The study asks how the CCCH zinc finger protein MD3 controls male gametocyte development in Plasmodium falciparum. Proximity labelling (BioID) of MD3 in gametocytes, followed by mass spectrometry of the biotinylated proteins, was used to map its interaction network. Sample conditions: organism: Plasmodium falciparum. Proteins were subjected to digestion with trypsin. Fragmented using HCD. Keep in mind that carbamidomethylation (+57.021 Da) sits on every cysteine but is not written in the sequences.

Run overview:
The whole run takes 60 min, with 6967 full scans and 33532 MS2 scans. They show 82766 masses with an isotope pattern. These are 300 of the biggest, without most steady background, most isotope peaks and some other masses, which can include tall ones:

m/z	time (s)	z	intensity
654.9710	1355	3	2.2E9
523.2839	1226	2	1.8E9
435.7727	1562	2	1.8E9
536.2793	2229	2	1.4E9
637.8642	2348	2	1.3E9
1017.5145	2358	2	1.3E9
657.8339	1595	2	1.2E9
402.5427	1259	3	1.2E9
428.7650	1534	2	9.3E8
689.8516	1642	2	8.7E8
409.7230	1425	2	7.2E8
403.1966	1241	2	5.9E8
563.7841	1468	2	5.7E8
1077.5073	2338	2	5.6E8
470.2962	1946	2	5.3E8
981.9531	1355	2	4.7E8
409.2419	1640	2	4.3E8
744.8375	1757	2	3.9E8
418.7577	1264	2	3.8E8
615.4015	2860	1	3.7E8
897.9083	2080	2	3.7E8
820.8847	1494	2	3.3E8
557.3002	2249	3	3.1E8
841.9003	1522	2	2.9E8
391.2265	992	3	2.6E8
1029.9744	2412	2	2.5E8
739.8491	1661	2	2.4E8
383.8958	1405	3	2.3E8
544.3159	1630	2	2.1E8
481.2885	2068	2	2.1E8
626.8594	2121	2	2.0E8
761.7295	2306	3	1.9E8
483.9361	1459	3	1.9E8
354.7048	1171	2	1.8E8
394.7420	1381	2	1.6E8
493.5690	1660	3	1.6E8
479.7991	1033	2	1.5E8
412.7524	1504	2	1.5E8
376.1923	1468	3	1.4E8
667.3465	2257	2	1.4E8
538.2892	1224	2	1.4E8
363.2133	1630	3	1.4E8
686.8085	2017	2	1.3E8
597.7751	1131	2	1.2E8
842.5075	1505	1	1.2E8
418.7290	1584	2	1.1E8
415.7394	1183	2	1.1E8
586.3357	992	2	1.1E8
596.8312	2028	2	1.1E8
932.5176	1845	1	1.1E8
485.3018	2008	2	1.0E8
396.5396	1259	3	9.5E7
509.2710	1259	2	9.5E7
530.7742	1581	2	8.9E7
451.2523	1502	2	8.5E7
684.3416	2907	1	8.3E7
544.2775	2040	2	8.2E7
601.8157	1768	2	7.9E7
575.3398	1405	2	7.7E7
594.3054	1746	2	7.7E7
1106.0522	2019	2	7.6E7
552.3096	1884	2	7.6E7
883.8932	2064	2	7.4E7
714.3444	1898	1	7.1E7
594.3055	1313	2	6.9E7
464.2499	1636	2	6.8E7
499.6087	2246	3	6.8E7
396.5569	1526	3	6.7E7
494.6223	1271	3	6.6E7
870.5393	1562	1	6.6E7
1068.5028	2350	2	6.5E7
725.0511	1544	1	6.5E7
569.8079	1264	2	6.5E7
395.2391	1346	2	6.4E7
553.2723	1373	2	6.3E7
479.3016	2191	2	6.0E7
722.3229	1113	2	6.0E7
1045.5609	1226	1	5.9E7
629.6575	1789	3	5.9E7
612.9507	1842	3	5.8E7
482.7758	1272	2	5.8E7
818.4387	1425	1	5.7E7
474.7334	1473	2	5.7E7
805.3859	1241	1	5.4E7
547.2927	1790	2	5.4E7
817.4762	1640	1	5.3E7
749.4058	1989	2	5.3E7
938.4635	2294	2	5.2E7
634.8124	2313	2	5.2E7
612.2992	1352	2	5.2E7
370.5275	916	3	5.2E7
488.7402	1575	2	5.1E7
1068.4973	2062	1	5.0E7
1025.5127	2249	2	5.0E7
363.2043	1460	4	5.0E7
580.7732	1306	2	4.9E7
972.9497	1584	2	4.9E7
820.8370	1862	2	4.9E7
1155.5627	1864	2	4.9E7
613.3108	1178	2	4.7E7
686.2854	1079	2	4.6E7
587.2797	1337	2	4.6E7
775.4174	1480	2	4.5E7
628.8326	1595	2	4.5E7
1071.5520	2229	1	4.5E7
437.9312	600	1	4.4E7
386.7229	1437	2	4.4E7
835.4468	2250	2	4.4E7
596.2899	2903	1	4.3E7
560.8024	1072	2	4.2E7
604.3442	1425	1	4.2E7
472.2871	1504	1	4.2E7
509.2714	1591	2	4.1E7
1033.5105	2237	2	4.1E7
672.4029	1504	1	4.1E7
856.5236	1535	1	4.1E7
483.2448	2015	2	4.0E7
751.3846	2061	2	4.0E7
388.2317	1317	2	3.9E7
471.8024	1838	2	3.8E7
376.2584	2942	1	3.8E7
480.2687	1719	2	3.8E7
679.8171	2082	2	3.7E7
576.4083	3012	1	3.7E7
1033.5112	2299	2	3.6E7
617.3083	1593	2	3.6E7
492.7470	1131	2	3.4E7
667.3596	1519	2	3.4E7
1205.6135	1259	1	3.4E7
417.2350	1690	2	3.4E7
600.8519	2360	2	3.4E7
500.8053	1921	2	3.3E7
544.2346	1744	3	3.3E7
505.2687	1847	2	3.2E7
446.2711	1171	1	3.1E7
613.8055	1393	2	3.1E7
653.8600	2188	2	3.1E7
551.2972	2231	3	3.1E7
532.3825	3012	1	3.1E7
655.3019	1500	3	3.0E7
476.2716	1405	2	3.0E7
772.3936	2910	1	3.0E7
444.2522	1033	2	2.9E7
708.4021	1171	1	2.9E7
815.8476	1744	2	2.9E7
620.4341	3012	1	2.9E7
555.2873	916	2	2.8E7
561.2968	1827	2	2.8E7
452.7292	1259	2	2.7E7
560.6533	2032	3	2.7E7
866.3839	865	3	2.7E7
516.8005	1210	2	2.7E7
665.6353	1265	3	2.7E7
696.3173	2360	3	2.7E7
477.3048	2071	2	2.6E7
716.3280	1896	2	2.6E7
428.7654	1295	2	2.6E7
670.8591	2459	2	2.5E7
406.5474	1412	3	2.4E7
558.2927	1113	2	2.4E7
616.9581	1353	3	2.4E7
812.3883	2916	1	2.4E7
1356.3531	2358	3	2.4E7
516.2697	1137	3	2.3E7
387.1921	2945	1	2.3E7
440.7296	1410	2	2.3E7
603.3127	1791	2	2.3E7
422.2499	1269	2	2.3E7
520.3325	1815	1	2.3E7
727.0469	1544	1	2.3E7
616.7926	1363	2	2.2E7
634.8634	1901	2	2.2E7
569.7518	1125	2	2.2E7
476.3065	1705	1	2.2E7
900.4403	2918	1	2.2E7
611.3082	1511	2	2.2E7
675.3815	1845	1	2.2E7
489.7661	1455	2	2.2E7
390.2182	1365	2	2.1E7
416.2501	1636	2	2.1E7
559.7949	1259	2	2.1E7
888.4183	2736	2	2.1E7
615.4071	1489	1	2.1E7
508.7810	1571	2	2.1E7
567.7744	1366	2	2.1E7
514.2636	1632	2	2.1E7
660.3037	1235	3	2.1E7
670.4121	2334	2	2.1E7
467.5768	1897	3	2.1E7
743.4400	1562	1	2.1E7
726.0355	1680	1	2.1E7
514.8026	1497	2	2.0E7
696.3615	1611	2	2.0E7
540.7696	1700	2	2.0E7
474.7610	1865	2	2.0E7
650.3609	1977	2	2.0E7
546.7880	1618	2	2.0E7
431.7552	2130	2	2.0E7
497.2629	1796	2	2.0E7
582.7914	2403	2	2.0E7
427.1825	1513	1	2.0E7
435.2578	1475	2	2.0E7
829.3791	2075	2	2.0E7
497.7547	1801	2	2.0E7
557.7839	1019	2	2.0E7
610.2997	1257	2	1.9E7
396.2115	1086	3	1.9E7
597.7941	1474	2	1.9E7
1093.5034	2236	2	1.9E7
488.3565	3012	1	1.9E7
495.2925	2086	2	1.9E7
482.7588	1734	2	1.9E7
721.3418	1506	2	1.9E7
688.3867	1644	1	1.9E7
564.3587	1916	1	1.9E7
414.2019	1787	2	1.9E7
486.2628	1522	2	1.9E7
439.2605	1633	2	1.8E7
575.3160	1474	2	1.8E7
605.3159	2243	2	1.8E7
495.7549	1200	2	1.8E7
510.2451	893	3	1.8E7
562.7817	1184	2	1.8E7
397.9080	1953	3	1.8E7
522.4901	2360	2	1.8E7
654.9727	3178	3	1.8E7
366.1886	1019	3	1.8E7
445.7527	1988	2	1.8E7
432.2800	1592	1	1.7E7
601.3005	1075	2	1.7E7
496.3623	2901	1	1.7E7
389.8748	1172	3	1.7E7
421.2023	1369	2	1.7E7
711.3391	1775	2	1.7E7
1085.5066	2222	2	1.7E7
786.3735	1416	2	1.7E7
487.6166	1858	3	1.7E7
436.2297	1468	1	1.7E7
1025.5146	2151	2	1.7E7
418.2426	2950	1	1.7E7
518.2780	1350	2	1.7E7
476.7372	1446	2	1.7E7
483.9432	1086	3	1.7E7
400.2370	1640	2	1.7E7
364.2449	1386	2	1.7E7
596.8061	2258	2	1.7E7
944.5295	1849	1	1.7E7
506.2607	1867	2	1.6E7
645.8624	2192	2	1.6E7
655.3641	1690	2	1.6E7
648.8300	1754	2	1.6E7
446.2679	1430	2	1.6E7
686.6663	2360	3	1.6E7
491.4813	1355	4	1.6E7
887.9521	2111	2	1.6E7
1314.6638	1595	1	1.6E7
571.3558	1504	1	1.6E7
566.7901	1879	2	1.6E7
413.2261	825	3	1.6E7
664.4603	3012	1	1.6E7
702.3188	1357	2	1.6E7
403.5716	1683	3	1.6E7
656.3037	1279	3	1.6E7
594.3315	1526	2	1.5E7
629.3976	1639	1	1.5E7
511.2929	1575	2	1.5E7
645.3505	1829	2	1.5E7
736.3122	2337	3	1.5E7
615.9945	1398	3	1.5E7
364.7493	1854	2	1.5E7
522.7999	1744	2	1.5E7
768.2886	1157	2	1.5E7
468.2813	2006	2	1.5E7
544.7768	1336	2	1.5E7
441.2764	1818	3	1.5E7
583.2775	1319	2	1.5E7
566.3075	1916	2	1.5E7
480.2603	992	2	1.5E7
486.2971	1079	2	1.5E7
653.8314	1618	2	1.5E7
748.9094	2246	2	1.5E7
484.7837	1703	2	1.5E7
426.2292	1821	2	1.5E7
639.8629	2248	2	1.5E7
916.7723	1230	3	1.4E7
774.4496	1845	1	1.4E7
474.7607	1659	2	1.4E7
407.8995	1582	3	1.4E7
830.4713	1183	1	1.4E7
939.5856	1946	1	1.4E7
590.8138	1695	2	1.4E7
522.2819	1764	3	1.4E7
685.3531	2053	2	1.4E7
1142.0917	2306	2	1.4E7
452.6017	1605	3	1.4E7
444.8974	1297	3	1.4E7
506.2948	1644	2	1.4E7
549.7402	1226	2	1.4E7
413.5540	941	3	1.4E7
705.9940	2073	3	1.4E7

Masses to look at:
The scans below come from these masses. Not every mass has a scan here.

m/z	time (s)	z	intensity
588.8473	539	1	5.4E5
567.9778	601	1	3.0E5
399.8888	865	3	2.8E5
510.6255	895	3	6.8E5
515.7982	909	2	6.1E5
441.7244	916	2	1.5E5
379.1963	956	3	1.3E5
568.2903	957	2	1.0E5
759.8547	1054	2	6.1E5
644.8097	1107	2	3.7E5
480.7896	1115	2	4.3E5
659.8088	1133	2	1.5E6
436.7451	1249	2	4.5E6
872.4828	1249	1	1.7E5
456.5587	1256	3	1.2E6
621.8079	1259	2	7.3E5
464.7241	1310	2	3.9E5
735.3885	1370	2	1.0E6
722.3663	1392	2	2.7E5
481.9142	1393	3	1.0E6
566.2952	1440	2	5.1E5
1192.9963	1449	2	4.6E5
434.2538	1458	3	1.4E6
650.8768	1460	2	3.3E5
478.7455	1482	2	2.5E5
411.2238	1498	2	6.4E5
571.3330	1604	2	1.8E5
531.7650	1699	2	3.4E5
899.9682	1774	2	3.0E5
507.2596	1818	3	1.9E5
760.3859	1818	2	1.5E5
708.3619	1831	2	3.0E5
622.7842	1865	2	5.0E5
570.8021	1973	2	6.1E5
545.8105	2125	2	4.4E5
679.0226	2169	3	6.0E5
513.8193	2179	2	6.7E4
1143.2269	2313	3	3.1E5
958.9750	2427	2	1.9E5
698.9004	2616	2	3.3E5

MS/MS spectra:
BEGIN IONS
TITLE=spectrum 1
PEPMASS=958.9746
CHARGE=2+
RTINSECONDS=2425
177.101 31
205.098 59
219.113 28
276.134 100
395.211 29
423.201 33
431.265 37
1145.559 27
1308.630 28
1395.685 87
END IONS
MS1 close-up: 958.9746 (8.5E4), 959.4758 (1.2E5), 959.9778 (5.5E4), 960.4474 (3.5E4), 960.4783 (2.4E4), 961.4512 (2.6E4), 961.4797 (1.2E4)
Peak labels: 431.265 -> y4, 1145.559 -> y11, 1308.630 -> y12, 1395.685 -> y13, 205.098 -> b2, 276.134 -> b3, 423.201 -> b4, 177.101 -> a2, 219.113 -> FA internal
Proposed peptide: GFAFVSYDNVDSAINAVK (confidence 90%)

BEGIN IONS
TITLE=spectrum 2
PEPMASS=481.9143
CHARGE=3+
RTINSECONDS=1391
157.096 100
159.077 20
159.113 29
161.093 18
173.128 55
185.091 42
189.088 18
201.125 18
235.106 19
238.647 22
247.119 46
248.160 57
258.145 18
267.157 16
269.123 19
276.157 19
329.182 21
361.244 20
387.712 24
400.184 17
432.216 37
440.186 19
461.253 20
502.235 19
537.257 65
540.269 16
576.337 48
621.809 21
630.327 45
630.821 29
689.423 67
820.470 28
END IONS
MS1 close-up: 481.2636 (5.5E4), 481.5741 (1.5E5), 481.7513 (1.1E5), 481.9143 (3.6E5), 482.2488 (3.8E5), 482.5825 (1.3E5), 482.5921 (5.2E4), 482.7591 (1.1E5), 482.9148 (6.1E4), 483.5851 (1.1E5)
Peak labels: 248.160 -> y2, 361.244 -> y3, 576.337 -> y5, 689.423 -> y6, 820.470 -> y7, 630.327 -> y11 2+, 185.091 -> b2, 621.809 -> y11-NH3 2+, 157.096 -> a2, 161.093 -> ST-CO internal, 189.088 -> ST internal, 329.182 -> ITN internal, 400.184 -> PSTN internal
Proposed peptide: SPSTNHMITNLTK (confidence 99%)

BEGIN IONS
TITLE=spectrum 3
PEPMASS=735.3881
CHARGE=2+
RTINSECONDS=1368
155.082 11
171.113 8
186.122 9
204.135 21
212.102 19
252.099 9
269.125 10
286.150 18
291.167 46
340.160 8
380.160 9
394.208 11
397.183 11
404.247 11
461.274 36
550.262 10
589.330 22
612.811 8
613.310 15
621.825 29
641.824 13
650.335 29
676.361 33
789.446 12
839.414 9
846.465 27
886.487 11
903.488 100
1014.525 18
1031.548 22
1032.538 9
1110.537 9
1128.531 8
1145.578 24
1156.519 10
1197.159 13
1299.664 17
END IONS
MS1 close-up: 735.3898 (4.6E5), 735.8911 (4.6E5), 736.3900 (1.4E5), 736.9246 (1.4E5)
Peak labels: 204.135 -> y2, 291.167 -> y3, 404.247 -> y4, 461.274 -> y5, 589.330 -> y6, 676.361 -> y7, 789.446 -> y8, 846.465 -> y9, 903.488 -> y10, 1031.548 -> y11, 621.825 -> y13 2+, 1299.664 -> y14, 650.335 -> y14 2+, 171.113 -> b2, 186.122 -> y2-H2O, 1014.525 -> y11-NH3, 613.310 -> y13-NH3 2+, 641.824 -> y14-NH3 2+, 550.262 -> b6-NH3, 155.082 -> GP internal, 212.102 -> PN internal, 269.125 -> GPN internal, 340.160 -> PNQ internal, 397.183 -> GPNQ internal
Proposed peptide: AVGPNQGGLSQGLSGK (confidence 99%)

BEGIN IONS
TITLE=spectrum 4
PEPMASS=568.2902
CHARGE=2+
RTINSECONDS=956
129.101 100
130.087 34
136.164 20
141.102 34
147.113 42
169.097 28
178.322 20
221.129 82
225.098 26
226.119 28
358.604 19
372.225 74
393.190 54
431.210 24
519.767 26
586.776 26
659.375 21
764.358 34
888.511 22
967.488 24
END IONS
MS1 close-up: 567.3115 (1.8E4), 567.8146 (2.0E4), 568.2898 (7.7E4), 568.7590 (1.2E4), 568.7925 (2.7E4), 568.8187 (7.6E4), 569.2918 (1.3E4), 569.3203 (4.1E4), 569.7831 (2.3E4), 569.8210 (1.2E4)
Peak labels: 147.113 -> y1, 372.225 -> y3, 967.488 -> y8, 519.767 -> y9 2+, 169.097 -> b2, 393.190 -> b4, 764.358 -> b7, 431.210 -> b8 2+, 129.101 -> y1-H2O, 130.087 -> y1-NH3, 141.102 -> a2, 225.098 -> SH internal, 226.119 -> PQ internal
Proposed peptide: PASHIEEPQK (confidence 99%)

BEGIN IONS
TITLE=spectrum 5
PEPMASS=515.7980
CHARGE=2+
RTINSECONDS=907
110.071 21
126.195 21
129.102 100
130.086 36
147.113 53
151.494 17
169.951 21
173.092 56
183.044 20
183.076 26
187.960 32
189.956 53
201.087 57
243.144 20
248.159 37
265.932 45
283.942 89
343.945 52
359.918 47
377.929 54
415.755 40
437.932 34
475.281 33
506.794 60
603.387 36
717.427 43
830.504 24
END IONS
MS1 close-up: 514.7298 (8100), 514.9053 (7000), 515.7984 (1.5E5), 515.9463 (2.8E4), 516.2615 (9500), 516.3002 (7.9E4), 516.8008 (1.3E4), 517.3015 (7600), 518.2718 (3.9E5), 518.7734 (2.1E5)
Peak labels: 147.113 -> y1, 248.159 -> y2, 475.281 -> y4, 603.387 -> y5, 717.427 -> y6, 830.504 -> y7, 415.755 -> y7 2+, 201.087 -> b2, 129.102 -> y1-H2O, 130.086 -> y1-NH3, 183.076 -> b2-H2O, 173.092 -> a2, 506.794 -> parent-H2O 2+, 243.144 -> NK internal
Proposed peptide: EALNKNITK (confidence 99%)

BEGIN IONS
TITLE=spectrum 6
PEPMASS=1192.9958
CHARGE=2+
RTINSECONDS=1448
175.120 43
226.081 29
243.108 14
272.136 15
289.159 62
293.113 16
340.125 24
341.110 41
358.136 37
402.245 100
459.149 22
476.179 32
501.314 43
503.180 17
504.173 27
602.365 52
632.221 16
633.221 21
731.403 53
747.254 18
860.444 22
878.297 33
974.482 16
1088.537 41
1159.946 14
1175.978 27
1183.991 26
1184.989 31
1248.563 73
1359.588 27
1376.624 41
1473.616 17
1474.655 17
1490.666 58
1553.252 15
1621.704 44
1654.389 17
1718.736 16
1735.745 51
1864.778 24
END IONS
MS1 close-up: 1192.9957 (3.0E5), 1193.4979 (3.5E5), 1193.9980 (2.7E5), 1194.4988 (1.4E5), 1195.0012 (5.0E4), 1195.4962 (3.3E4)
Peak labels: 175.120 -> y1, 289.159 -> y2, 402.245 -> y3, 501.314 -> y4, 602.365 -> y5, 731.403 -> y6, 860.444 -> y7, 974.482 -> y8, 1088.537 -> y9, 1248.563 -> y10, 1376.624 -> y11, 1490.666 -> y12, 1621.704 -> y13, 1735.745 -> y14, 1864.778 -> y15, 243.108 -> b2, 358.136 -> b3, 272.136 -> y2-NH3, 1359.588 -> y11-NH3, 1718.736 -> y14-NH3, 226.081 -> b2-NH3, 340.125 -> b3-H2O, 341.110 -> b3-NH3, 504.173 -> b4-NH3, 633.221 -> b5-NH3, 747.254 -> b6-NH3, 878.297 -> b7-NH3, 1183.991 -> parent-H2O 2+, 293.113 -> YE internal
Proposed peptide: QNDYENMNQCNNEETVLNR (confidence 99%)

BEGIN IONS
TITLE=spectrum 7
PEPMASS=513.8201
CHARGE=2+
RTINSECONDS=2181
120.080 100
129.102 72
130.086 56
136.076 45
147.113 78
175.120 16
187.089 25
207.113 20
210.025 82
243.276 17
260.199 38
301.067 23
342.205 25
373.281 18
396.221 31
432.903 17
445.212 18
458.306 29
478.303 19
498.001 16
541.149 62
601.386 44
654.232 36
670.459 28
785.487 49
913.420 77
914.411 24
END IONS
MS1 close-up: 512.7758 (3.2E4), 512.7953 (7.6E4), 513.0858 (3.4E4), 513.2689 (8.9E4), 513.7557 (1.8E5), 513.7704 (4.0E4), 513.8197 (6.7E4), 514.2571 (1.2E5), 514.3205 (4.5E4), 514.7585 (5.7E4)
Peak labels: no assignments
Proposed peptide: none found

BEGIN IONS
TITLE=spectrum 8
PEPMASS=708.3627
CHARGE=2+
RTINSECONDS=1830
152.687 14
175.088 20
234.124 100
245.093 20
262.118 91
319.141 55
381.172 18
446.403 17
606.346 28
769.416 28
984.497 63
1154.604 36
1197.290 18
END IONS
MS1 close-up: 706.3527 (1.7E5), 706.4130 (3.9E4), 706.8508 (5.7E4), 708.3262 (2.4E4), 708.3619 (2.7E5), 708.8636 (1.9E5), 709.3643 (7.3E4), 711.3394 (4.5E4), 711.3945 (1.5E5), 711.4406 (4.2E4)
Peak labels: 606.346 -> y6, 769.416 -> y7, 984.497 -> y9, 1154.604 -> y11, 262.118 -> b2, 319.141 -> b3, 245.093 -> b2-NH3, 234.124 -> a2
Proposed peptide: NFGINTYGTTLSK (confidence 90%)

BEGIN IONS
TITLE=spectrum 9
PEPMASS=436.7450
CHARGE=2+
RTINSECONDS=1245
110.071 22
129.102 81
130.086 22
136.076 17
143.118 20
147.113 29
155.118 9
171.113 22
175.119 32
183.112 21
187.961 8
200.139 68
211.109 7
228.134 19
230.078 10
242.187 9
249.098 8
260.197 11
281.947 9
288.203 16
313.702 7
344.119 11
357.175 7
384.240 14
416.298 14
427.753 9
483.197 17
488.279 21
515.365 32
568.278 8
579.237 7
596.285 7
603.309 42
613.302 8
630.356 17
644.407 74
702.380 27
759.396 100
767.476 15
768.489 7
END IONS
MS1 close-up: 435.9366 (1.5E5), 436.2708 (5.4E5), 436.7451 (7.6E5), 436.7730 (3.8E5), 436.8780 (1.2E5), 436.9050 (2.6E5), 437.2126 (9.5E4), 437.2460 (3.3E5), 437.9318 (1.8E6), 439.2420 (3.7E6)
Peak labels: 147.113 -> y1, 260.197 -> y2, 488.279 -> y4, 603.309 -> y5, 702.380 -> y6, 759.396 -> y7, 171.113 -> b2, 613.302 -> b6, 129.102 -> y1-H2O, 130.086 -> y1-NH3, 143.118 -> a2, 242.187 -> a3, 344.119 -> DNN internal
Proposed peptide: LGVDNNLK (confidence 99%)

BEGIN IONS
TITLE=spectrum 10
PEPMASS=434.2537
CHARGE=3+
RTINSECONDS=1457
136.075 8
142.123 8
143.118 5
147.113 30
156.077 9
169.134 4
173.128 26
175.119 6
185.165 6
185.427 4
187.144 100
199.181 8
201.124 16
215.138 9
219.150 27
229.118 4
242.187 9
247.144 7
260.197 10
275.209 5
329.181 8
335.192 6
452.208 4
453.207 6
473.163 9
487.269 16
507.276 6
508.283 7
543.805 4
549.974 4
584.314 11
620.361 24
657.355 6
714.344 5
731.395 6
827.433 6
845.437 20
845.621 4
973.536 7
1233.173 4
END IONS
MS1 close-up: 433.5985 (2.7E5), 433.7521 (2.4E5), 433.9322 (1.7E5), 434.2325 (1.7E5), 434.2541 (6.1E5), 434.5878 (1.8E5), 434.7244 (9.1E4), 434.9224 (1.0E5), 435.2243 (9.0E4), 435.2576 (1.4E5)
Peak labels: 147.113 -> y1, 260.197 -> y2, 187.144 -> y3 2+, 731.395 -> y6, 845.437 -> y7, 973.536 -> y8, 487.269 -> y8 2+, 543.805 -> y9 2+, 215.138 -> b2, 242.187 -> y2-H2O, 827.433 -> y7-H2O, 201.124 -> DI-CO internal, 229.118 -> DI internal, 473.163 -> NNED internal
Proposed peptide: TIIKNNEDILK (confidence 99%)

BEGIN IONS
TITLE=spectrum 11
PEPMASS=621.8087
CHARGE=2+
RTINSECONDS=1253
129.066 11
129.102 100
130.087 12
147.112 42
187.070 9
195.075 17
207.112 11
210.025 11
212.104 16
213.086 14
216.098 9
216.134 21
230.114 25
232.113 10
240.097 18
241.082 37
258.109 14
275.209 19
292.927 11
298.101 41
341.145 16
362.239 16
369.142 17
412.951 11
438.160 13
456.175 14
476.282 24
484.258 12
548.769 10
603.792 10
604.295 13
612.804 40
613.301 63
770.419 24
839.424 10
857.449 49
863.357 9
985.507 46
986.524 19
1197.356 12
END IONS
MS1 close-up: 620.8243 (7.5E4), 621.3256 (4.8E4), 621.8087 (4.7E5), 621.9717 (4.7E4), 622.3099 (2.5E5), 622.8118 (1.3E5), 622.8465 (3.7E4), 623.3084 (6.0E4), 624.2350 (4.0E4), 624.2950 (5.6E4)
Peak labels: 147.112 -> y1, 275.209 -> y2, 362.239 -> y3, 476.282 -> y4, 770.419 -> y6, 857.449 -> y7, 985.507 -> y9, 258.109 -> b2, 129.102 -> y1-H2O, 130.087 -> y1-NH3, 484.258 -> y9-H2O 2+, 548.769 -> y10-H2O 2+, 240.097 -> b2-H2O, 241.082 -> b2-NH3, 298.101 -> b3-NH3, 369.142 -> b4-NH3, 456.175 -> b5-NH3, 863.357 -> b8-H2O, 230.114 -> a2, 612.804 -> parent-H2O 2+, 613.301 -> parent-NH3 2+, 129.066 -> GA internal, 187.070 -> EG internal, 216.098 -> GAS internal, 216.134 -> SK internal
Proposed peptide: QEGASFFNSKK (confidence 99%)

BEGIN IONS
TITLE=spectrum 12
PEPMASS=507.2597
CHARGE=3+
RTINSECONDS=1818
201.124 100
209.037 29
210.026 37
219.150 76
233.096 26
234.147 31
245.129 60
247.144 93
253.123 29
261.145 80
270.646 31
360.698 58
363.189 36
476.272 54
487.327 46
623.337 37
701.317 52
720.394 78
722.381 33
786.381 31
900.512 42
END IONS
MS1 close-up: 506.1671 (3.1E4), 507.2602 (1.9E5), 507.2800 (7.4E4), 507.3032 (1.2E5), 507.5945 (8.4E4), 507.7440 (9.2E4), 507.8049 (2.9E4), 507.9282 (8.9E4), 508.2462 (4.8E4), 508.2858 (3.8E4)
Peak labels: 234.147 -> y2, 363.189 -> y3, 476.272 -> y4, 623.337 -> y5, 720.394 -> y6, 360.698 -> y6 2+, 701.317 -> b6
Proposed peptide: EKNDVDVPFIESK (confidence 99%)

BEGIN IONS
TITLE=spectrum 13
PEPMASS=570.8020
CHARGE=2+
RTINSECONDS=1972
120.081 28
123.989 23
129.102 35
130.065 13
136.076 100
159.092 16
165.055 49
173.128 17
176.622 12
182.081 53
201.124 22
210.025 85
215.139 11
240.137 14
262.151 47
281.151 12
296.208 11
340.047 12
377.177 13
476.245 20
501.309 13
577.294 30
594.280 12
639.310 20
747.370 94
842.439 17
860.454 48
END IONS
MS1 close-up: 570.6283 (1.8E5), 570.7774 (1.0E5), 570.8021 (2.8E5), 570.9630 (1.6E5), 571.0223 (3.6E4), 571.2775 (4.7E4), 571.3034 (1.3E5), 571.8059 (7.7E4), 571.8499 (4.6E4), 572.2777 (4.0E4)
Peak labels: 182.081 -> y1, 281.151 -> y2, 747.370 -> b7, 860.454 -> b8, 842.439 -> b8-H2O, 173.128 -> TV-CO internal, 201.124 -> TV internal, 136.076 -> imm(Y)
Proposed peptide: KTVTAMDIVY (confidence 90%)

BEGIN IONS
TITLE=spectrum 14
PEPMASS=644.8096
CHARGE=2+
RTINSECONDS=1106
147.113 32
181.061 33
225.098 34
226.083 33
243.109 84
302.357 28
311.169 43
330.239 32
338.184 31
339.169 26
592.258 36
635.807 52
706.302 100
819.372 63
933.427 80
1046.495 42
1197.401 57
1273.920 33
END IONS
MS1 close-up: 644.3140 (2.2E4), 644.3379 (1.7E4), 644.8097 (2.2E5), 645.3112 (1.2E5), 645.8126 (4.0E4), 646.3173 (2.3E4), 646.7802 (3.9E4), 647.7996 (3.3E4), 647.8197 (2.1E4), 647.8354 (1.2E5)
Peak labels: 147.113 -> y1, 592.258 -> y5, 706.302 -> y6, 933.427 -> y8, 243.109 -> b2, 225.098 -> b2-H2O, 226.083 -> b2-NH3, 338.184 -> b3-H2O, 339.169 -> b3-NH3, 635.807 -> parent-H2O 2+
Proposed peptide: QNINLNDDNTK (confidence 99%)

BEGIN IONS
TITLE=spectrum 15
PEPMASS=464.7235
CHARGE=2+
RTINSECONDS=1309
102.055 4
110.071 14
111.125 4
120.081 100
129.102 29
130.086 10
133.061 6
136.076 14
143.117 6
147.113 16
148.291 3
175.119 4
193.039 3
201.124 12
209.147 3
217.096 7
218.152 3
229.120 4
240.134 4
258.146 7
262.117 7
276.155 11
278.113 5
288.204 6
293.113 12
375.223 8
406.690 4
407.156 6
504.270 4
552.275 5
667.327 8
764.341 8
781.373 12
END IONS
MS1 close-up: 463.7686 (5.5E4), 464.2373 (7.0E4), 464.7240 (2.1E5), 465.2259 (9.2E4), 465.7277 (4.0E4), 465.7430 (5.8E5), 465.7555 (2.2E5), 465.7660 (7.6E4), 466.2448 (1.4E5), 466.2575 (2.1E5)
Peak labels: 147.113 -> y1, 276.155 -> y2, 375.223 -> y3, 504.270 -> y4, 667.327 -> y5, 781.373 -> y6, 262.117 -> b2, 129.102 -> y1-H2O, 130.086 -> y1-NH3, 258.146 -> y2-H2O, 764.341 -> y6-NH3, 201.124 -> EV-CO internal, 229.120 -> EV internal, 278.113 -> NY internal, 293.113 -> YE internal, 407.156 -> NYE internal, 102.055 -> imm(E), 120.081 -> imm(F), 136.076 -> imm(Y)
Proposed peptide: FNYEVEK (confidence 99%)

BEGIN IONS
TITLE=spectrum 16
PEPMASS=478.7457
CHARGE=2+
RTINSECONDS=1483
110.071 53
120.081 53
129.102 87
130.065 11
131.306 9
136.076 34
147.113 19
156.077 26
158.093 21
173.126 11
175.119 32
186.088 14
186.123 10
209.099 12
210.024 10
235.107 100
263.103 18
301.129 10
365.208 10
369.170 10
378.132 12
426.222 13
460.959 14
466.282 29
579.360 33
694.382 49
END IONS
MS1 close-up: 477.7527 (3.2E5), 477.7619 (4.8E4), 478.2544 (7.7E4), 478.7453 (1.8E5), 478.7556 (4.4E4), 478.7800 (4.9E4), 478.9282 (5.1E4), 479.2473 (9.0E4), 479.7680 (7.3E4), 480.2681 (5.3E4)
Peak labels: 175.119 -> y1, 466.282 -> y3, 579.360 -> y4, 694.382 -> y5, 263.103 -> b2, 378.132 -> b3, 158.093 -> y1-NH3, 235.107 -> a2, 120.081 -> imm(F), 136.076 -> imm(Y)
Proposed peptide: DFDLYKR (confidence 60%)

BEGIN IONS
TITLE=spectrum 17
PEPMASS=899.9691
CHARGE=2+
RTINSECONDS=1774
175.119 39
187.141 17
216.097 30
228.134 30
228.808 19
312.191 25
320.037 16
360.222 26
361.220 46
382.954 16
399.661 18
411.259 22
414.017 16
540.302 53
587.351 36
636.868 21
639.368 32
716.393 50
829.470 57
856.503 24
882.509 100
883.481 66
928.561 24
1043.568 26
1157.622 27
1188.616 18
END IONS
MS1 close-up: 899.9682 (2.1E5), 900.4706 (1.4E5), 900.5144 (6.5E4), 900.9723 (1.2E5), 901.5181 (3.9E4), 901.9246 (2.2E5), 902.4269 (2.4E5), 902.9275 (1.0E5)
Peak labels: 360.222 -> y3, 587.351 -> y5, 716.393 -> y6, 829.470 -> y7, 928.561 -> y8, 1043.568 -> y9, 1157.622 -> y10, 228.134 -> b2
Proposed peptide: INTNAQNDVIENINVK (confidence 99%)

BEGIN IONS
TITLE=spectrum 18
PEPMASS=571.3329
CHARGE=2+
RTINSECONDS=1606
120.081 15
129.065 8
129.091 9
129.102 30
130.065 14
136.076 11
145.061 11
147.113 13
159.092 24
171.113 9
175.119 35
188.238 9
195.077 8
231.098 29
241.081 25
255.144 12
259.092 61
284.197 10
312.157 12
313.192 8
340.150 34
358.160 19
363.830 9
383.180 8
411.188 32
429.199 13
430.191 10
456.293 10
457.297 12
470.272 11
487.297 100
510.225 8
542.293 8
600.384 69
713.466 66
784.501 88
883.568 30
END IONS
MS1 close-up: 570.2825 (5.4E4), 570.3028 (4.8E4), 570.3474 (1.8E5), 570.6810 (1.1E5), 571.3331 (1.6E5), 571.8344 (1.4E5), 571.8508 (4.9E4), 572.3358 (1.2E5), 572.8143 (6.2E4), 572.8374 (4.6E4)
Peak labels: 175.119 -> y1, 487.297 -> y4, 600.384 -> y5, 713.466 -> y6, 784.501 -> y7, 883.568 -> y8, 259.092 -> b2, 358.160 -> b3, 429.199 -> b4, 470.272 -> y4-NH3, 241.081 -> b2-H2O, 340.150 -> b3-H2O, 411.188 -> b4-H2O, 231.098 -> a2, 171.113 -> VA internal, 284.197 -> VAI internal
Proposed peptide: EEVAIIPSKR (confidence 99%)

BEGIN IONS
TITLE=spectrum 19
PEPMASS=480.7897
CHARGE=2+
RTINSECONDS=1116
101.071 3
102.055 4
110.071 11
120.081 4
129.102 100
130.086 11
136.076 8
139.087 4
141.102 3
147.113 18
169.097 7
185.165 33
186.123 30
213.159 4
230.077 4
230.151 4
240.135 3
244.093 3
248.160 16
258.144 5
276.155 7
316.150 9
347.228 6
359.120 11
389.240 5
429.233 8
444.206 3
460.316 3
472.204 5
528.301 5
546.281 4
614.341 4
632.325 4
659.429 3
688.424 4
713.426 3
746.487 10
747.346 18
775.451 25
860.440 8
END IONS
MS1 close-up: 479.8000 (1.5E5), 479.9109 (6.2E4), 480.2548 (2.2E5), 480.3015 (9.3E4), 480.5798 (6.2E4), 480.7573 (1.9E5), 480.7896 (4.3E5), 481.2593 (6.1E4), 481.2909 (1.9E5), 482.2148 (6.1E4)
Peak labels: 147.113 -> y1, 248.160 -> y2, 347.228 -> y3, 460.316 -> y4, 688.424 -> y6, 775.451 -> y7, 186.123 -> b2, 129.102 -> y1-H2O, 130.086 -> y1-NH3, 230.151 -> y2-H2O, 169.097 -> b2-NH3, 316.150 -> SDI internal, 429.233 -> SDIL internal
Proposed peptide: GKSDILVTK (confidence 99%)

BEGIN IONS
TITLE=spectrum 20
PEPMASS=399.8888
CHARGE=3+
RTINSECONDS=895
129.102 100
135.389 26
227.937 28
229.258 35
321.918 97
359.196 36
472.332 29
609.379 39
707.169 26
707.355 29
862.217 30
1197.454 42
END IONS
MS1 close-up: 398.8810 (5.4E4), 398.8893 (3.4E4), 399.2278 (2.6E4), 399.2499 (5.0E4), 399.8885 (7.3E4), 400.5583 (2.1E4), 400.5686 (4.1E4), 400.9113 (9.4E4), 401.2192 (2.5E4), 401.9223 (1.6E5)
Peak labels: 359.196 -> y6 2+, 129.102 -> b2 2+
Proposed peptide: KKHSSQMPVR (confidence 35%)

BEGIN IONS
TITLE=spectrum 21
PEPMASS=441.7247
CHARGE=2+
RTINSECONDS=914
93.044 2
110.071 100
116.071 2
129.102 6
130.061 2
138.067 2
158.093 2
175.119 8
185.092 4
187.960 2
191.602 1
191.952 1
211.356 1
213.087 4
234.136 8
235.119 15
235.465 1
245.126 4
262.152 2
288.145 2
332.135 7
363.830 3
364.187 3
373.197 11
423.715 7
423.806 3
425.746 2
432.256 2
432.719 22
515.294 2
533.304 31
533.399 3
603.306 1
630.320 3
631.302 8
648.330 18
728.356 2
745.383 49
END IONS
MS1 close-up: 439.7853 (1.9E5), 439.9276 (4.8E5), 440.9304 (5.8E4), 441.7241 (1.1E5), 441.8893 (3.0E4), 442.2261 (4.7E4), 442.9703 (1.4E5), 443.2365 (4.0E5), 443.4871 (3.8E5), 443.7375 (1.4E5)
Peak labels: 175.119 -> y1, 262.152 -> y2, 432.256 -> y4, 533.304 -> y5, 648.330 -> y6, 745.383 -> y7, 373.197 -> y7 2+, 235.119 -> b2, 158.093 -> y1-NH3, 245.126 -> y2-NH3, 515.294 -> y5-H2O, 630.320 -> y6-H2O, 631.302 -> y6-NH3, 728.356 -> y7-NH3, 364.187 -> y7-H2O 2+, 332.135 -> b3-H2O, 432.719 -> parent-H2O 2+, 185.092 -> PD-CO internal, 213.087 -> PD internal, 110.071 -> imm(H)
Proposed peptide: HPDTGISR (confidence 99%)

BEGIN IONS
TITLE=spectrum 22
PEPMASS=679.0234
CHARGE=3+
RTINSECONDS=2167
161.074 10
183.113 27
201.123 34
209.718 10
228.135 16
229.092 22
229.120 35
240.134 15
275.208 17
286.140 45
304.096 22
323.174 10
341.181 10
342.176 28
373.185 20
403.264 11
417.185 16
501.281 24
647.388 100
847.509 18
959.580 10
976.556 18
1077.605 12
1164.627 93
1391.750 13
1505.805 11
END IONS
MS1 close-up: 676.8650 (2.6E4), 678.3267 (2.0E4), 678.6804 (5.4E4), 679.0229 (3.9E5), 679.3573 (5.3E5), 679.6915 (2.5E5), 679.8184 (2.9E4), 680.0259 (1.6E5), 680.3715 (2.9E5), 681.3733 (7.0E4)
Peak labels: 275.208 -> y2, 403.264 -> y3, 647.388 -> y5, 847.509 -> y7, 976.556 -> y8, 1077.605 -> y9, 1164.627 -> y10, 1391.750 -> y12, 1505.805 -> y13, 229.120 -> b2, 286.140 -> b3, 417.185 -> b4, 201.123 -> a2, 228.135 -> LN internal, 229.092 -> NN internal, 304.096 -> DGM internal, 342.176 -> LNN internal, 501.281 -> PFQK internal
Proposed peptide: IDGMLNNISTESLPFQKK (confidence 99%)

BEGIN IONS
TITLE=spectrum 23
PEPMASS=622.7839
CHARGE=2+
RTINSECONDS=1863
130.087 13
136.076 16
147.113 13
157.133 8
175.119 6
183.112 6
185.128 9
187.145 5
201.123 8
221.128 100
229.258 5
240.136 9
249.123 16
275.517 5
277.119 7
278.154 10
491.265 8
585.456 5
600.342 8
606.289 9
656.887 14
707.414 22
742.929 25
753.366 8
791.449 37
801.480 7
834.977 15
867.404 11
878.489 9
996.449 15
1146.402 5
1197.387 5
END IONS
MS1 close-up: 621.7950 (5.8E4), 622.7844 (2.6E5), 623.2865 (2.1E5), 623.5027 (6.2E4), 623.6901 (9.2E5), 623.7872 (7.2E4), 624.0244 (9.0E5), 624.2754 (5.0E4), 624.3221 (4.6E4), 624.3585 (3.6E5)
Peak labels: 147.113 -> y1, 278.154 -> y2, 491.265 -> y4, 606.289 -> y5, 753.366 -> y6, 867.404 -> y7, 996.449 -> y8, 249.123 -> b2, 130.087 -> y1-NH3, 221.128 -> a2, 277.119 -> FE internal
Proposed peptide: TFENFDNVMK (confidence 99%)

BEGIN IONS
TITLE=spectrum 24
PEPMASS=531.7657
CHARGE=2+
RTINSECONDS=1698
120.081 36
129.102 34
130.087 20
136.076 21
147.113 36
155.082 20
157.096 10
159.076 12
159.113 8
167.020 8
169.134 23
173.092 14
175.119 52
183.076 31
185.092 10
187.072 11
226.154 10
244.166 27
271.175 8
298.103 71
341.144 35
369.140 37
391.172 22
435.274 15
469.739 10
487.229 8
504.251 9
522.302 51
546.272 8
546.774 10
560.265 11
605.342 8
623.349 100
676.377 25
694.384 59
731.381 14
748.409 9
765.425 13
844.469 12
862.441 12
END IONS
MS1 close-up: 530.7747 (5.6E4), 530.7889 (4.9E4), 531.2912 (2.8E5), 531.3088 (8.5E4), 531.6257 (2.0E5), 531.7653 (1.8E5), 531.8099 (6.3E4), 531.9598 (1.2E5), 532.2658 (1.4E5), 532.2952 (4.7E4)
Peak labels: 175.119 -> y1, 435.274 -> y3, 522.302 -> y4, 623.349 -> y5, 694.384 -> y6, 765.425 -> y7, 183.076 -> b2, 298.103 -> b3, 369.140 -> b4, 271.175 -> y2-NH3, 605.342 -> y5-H2O, 676.377 -> y6-H2O, 862.441 -> y8-H2O, 155.082 -> a2, 341.144 -> a4, 159.076 -> AD-CO internal, 173.092 -> AT internal, 187.072 -> AD internal, 120.081 -> imm(F)
Proposed peptide: (pyro)-QADAATSFLR (confidence 99%)

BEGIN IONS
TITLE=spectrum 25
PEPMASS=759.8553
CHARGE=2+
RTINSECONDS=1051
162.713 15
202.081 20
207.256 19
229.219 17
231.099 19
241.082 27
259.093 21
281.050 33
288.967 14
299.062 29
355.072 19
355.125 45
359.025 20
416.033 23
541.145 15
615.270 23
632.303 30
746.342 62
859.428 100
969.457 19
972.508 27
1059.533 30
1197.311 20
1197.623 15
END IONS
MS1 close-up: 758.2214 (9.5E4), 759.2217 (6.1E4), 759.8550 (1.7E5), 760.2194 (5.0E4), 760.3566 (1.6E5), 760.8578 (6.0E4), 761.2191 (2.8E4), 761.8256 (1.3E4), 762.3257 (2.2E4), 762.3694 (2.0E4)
Peak labels: 632.303 -> y5, 746.342 -> y6, 859.428 -> y7, 972.508 -> y8, 1059.533 -> y9, 259.093 -> b2, 615.270 -> y5-NH3, 241.082 -> b2-H2O, 355.125 -> b3-H2O, 231.099 -> a2, 202.081 -> NS internal
Proposed peptide: EENSSIINNEQNK (confidence 99%)

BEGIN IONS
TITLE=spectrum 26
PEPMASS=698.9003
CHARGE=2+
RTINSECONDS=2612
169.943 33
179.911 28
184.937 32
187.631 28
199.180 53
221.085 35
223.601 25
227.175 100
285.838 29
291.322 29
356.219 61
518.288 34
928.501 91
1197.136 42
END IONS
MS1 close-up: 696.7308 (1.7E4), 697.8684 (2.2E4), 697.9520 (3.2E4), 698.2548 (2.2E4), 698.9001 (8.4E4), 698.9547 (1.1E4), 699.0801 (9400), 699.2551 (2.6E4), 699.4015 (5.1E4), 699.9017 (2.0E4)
Peak labels: 518.288 -> y4, 928.501 -> y8, 227.175 -> b2, 356.219 -> b3, 199.180 -> a2
Proposed peptide: LLEIPEALEELK (confidence 90%)

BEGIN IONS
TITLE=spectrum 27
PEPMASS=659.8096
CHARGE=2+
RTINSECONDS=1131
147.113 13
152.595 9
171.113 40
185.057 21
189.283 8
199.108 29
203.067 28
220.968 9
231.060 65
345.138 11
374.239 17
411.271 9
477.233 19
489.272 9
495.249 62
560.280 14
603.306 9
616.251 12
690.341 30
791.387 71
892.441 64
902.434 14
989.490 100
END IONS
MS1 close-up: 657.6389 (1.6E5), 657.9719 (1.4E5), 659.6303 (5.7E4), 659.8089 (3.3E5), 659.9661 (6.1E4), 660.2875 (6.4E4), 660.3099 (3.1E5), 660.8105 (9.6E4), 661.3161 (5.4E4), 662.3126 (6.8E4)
Peak labels: 147.113 -> y1, 374.239 -> y3, 489.272 -> y4, 603.306 -> y5, 690.341 -> y6, 791.387 -> y7, 892.441 -> y8, 989.490 -> y9, 495.249 -> y9 2+, 231.060 -> b2, 203.067 -> a2, 171.113 -> PT-CO internal, 199.108 -> PT internal
Proposed peptide: DDVPTTSNDNLK (confidence 99%)

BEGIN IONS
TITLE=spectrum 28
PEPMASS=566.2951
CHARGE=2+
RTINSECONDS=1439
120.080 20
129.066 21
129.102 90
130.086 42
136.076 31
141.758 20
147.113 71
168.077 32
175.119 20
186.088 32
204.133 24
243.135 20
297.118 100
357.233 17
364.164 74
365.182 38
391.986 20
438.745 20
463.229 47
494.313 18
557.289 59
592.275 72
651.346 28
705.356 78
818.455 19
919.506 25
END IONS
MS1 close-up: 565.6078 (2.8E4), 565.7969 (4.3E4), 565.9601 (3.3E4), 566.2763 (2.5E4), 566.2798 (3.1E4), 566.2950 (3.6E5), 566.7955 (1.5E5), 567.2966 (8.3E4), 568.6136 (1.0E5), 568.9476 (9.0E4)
Peak labels: 147.113 -> y1, 204.133 -> y2, 364.164 -> y3, 463.229 -> y4, 592.275 -> y5, 705.356 -> y6, 818.455 -> y7, 186.088 -> b2, 129.102 -> y1-H2O, 130.086 -> y1-NH3, 168.077 -> b2-H2O, 297.118 -> b3-NH3, 651.346 -> b6-H2O, 557.289 -> parent-H2O 2+, 243.135 -> LE internal
Proposed peptide: QGQILEVCGK (confidence 99%)

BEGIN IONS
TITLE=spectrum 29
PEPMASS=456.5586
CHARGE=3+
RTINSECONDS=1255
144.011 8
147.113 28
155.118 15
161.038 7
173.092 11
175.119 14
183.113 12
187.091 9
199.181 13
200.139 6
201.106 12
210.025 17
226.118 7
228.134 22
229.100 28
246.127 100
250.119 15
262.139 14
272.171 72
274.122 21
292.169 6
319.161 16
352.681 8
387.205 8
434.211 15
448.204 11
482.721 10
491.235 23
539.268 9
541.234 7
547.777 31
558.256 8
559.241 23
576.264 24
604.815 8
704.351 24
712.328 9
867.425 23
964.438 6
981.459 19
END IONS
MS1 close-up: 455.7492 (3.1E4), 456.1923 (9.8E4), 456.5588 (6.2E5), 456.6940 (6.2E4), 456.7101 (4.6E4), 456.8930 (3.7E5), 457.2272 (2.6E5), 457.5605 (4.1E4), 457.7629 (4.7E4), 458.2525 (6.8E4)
Peak labels: 147.113 -> y1, 262.139 -> y2, 319.161 -> y3, 448.204 -> y4, 576.264 -> y5, 704.351 -> y6, 352.681 -> y6 2+, 867.425 -> y7, 434.211 -> y7 2+, 981.459 -> y8, 491.235 -> y8 2+, 547.777 -> y9 2+, 274.122 -> b2, 387.205 -> b3, 558.256 -> y5-H2O, 559.241 -> y5-NH3, 964.438 -> y8-NH3, 482.721 -> y8-NH3 2+, 539.268 -> y9-NH3 2+, 246.127 -> a2, 200.139 -> LN-CO internal, 228.134 -> LN internal
Proposed peptide: CLLNYKQEGDK (confidence 99%)

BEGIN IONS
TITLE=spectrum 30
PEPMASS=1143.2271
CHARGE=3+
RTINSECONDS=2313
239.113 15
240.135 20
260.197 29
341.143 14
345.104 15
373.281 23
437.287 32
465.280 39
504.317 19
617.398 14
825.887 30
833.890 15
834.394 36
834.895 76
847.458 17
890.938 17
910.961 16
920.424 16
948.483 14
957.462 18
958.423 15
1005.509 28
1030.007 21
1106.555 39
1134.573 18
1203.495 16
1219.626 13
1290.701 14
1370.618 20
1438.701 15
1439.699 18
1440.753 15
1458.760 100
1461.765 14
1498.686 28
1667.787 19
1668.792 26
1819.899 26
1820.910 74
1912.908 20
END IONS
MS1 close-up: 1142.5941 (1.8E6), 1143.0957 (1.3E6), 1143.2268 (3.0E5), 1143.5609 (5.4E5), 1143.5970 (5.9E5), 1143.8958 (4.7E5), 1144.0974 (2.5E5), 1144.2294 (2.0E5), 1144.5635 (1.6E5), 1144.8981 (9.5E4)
Peak labels: 948.483 -> y8, 1005.509 -> y9, 1106.555 -> y10, 1219.626 -> y11, 1458.760 -> y14, 958.423 -> b9, 1370.618 -> b13, 1498.686 -> b14, 1440.753 -> y14-H2O, 1134.573 -> y21-H2O 2+, 920.424 -> b17-NH3 2+, 240.135 -> PAA internal
Proposed peptide: AISESGFEHPSEVQQETIPAAITGTDILCQAK (confidence 90%)

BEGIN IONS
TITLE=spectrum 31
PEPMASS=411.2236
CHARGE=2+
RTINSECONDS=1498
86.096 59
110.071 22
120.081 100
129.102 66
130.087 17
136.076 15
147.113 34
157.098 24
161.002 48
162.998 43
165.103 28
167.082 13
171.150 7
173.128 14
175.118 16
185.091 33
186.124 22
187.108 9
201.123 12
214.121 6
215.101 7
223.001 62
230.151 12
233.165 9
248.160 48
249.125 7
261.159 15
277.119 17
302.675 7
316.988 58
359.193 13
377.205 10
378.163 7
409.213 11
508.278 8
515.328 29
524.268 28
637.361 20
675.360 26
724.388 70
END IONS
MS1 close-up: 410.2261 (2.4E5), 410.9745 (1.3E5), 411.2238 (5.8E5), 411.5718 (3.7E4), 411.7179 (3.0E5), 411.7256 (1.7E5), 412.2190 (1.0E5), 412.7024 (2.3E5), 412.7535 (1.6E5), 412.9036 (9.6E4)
Peak labels: 147.113 -> y1, 248.160 -> y2, 377.205 -> y3, 524.268 -> y4, 637.361 -> y5, 724.388 -> y6, 185.091 -> b2, 129.102 -> y1-H2O, 130.087 -> y1-NH3, 230.151 -> y2-H2O, 359.193 -> y3-H2O, 167.082 -> b2-H2O, 157.098 -> a2, 173.128 -> SI-CO internal, 201.123 -> SI internal, 233.165 -> IF-CO internal, 249.125 -> FE-CO internal, 261.159 -> IF internal, 277.119 -> FE internal, 378.163 -> FET internal, 86.096 -> imm(L/I), 120.081 -> imm(F)
Proposed peptide: PSIFETK (confidence 99%)

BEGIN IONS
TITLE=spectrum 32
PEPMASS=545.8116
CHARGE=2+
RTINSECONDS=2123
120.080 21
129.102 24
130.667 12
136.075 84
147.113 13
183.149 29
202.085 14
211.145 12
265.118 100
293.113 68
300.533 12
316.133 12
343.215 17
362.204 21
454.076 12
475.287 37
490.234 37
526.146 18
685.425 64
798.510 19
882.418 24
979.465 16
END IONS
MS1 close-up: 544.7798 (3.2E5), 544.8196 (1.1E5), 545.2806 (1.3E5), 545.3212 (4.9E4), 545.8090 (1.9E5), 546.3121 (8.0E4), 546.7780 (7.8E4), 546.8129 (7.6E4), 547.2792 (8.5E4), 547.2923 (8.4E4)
Peak labels: 147.113 -> y1, 362.204 -> y4, 475.287 -> y5, 685.425 -> y7, 343.215 -> y7 2+, 798.510 -> y8, 293.113 -> b2, 129.102 -> y1-H2O, 265.118 -> a2, 183.149 -> IP-CO internal, 211.145 -> IP internal, 136.075 -> imm(Y)
Proposed peptide: YEIPIIGASK (confidence 99%)

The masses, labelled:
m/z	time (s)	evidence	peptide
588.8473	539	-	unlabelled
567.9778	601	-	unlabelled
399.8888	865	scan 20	KKHSSQMPVR (only a guess)
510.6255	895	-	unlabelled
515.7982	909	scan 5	EALNKNITK
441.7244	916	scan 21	HPDTGISR
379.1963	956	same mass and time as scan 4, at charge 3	PASHIEEPQK
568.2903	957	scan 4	PASHIEEPQK
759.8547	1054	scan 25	EENSSIINNEQNK
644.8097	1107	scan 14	QNINLNDDNTK
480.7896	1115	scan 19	GKSDILVTK
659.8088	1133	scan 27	DDVPTTSNDNLK
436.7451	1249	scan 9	LGVDNNLK
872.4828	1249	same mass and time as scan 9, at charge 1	LGVDNNLK
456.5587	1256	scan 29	CLLNYKQEGDK
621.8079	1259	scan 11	QEGASFFNSKK
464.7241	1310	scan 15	FNYEVEK
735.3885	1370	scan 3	AVGPNQGGLSQGLSGK
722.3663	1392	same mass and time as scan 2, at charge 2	SPSTNHMITNLTK
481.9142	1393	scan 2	SPSTNHMITNLTK
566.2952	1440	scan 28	QGQILEVCGK
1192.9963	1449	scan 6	QNDYENMNQCNNEETVLNR
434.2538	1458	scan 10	TIIKNNEDILK
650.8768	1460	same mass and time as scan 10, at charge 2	TIIKNNEDILK
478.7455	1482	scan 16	DFDLYKR (uncertain)
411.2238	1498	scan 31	PSIFETK
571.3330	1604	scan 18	EEVAIIPSKR
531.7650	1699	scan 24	(pyro)-QADAATSFLR
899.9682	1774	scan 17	INTNAQNDVIENINVK
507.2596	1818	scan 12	EKNDVDVPFIESK
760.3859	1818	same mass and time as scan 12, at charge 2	EKNDVDVPFIESK
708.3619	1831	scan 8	NFGINTYGTTLSK
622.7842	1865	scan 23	TFENFDNVMK
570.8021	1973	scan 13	KTVTAMDIVY
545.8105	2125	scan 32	YEIPIIGASK
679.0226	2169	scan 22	IDGMLNNISTESLPFQKK
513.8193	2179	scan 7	unlabelled
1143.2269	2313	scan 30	AISESGFEHPSEVQQETIPAAITGTDILCQAK
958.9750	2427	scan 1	GFAFVSYDNVDSAINAVK
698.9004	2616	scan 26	LLEIPEALEELK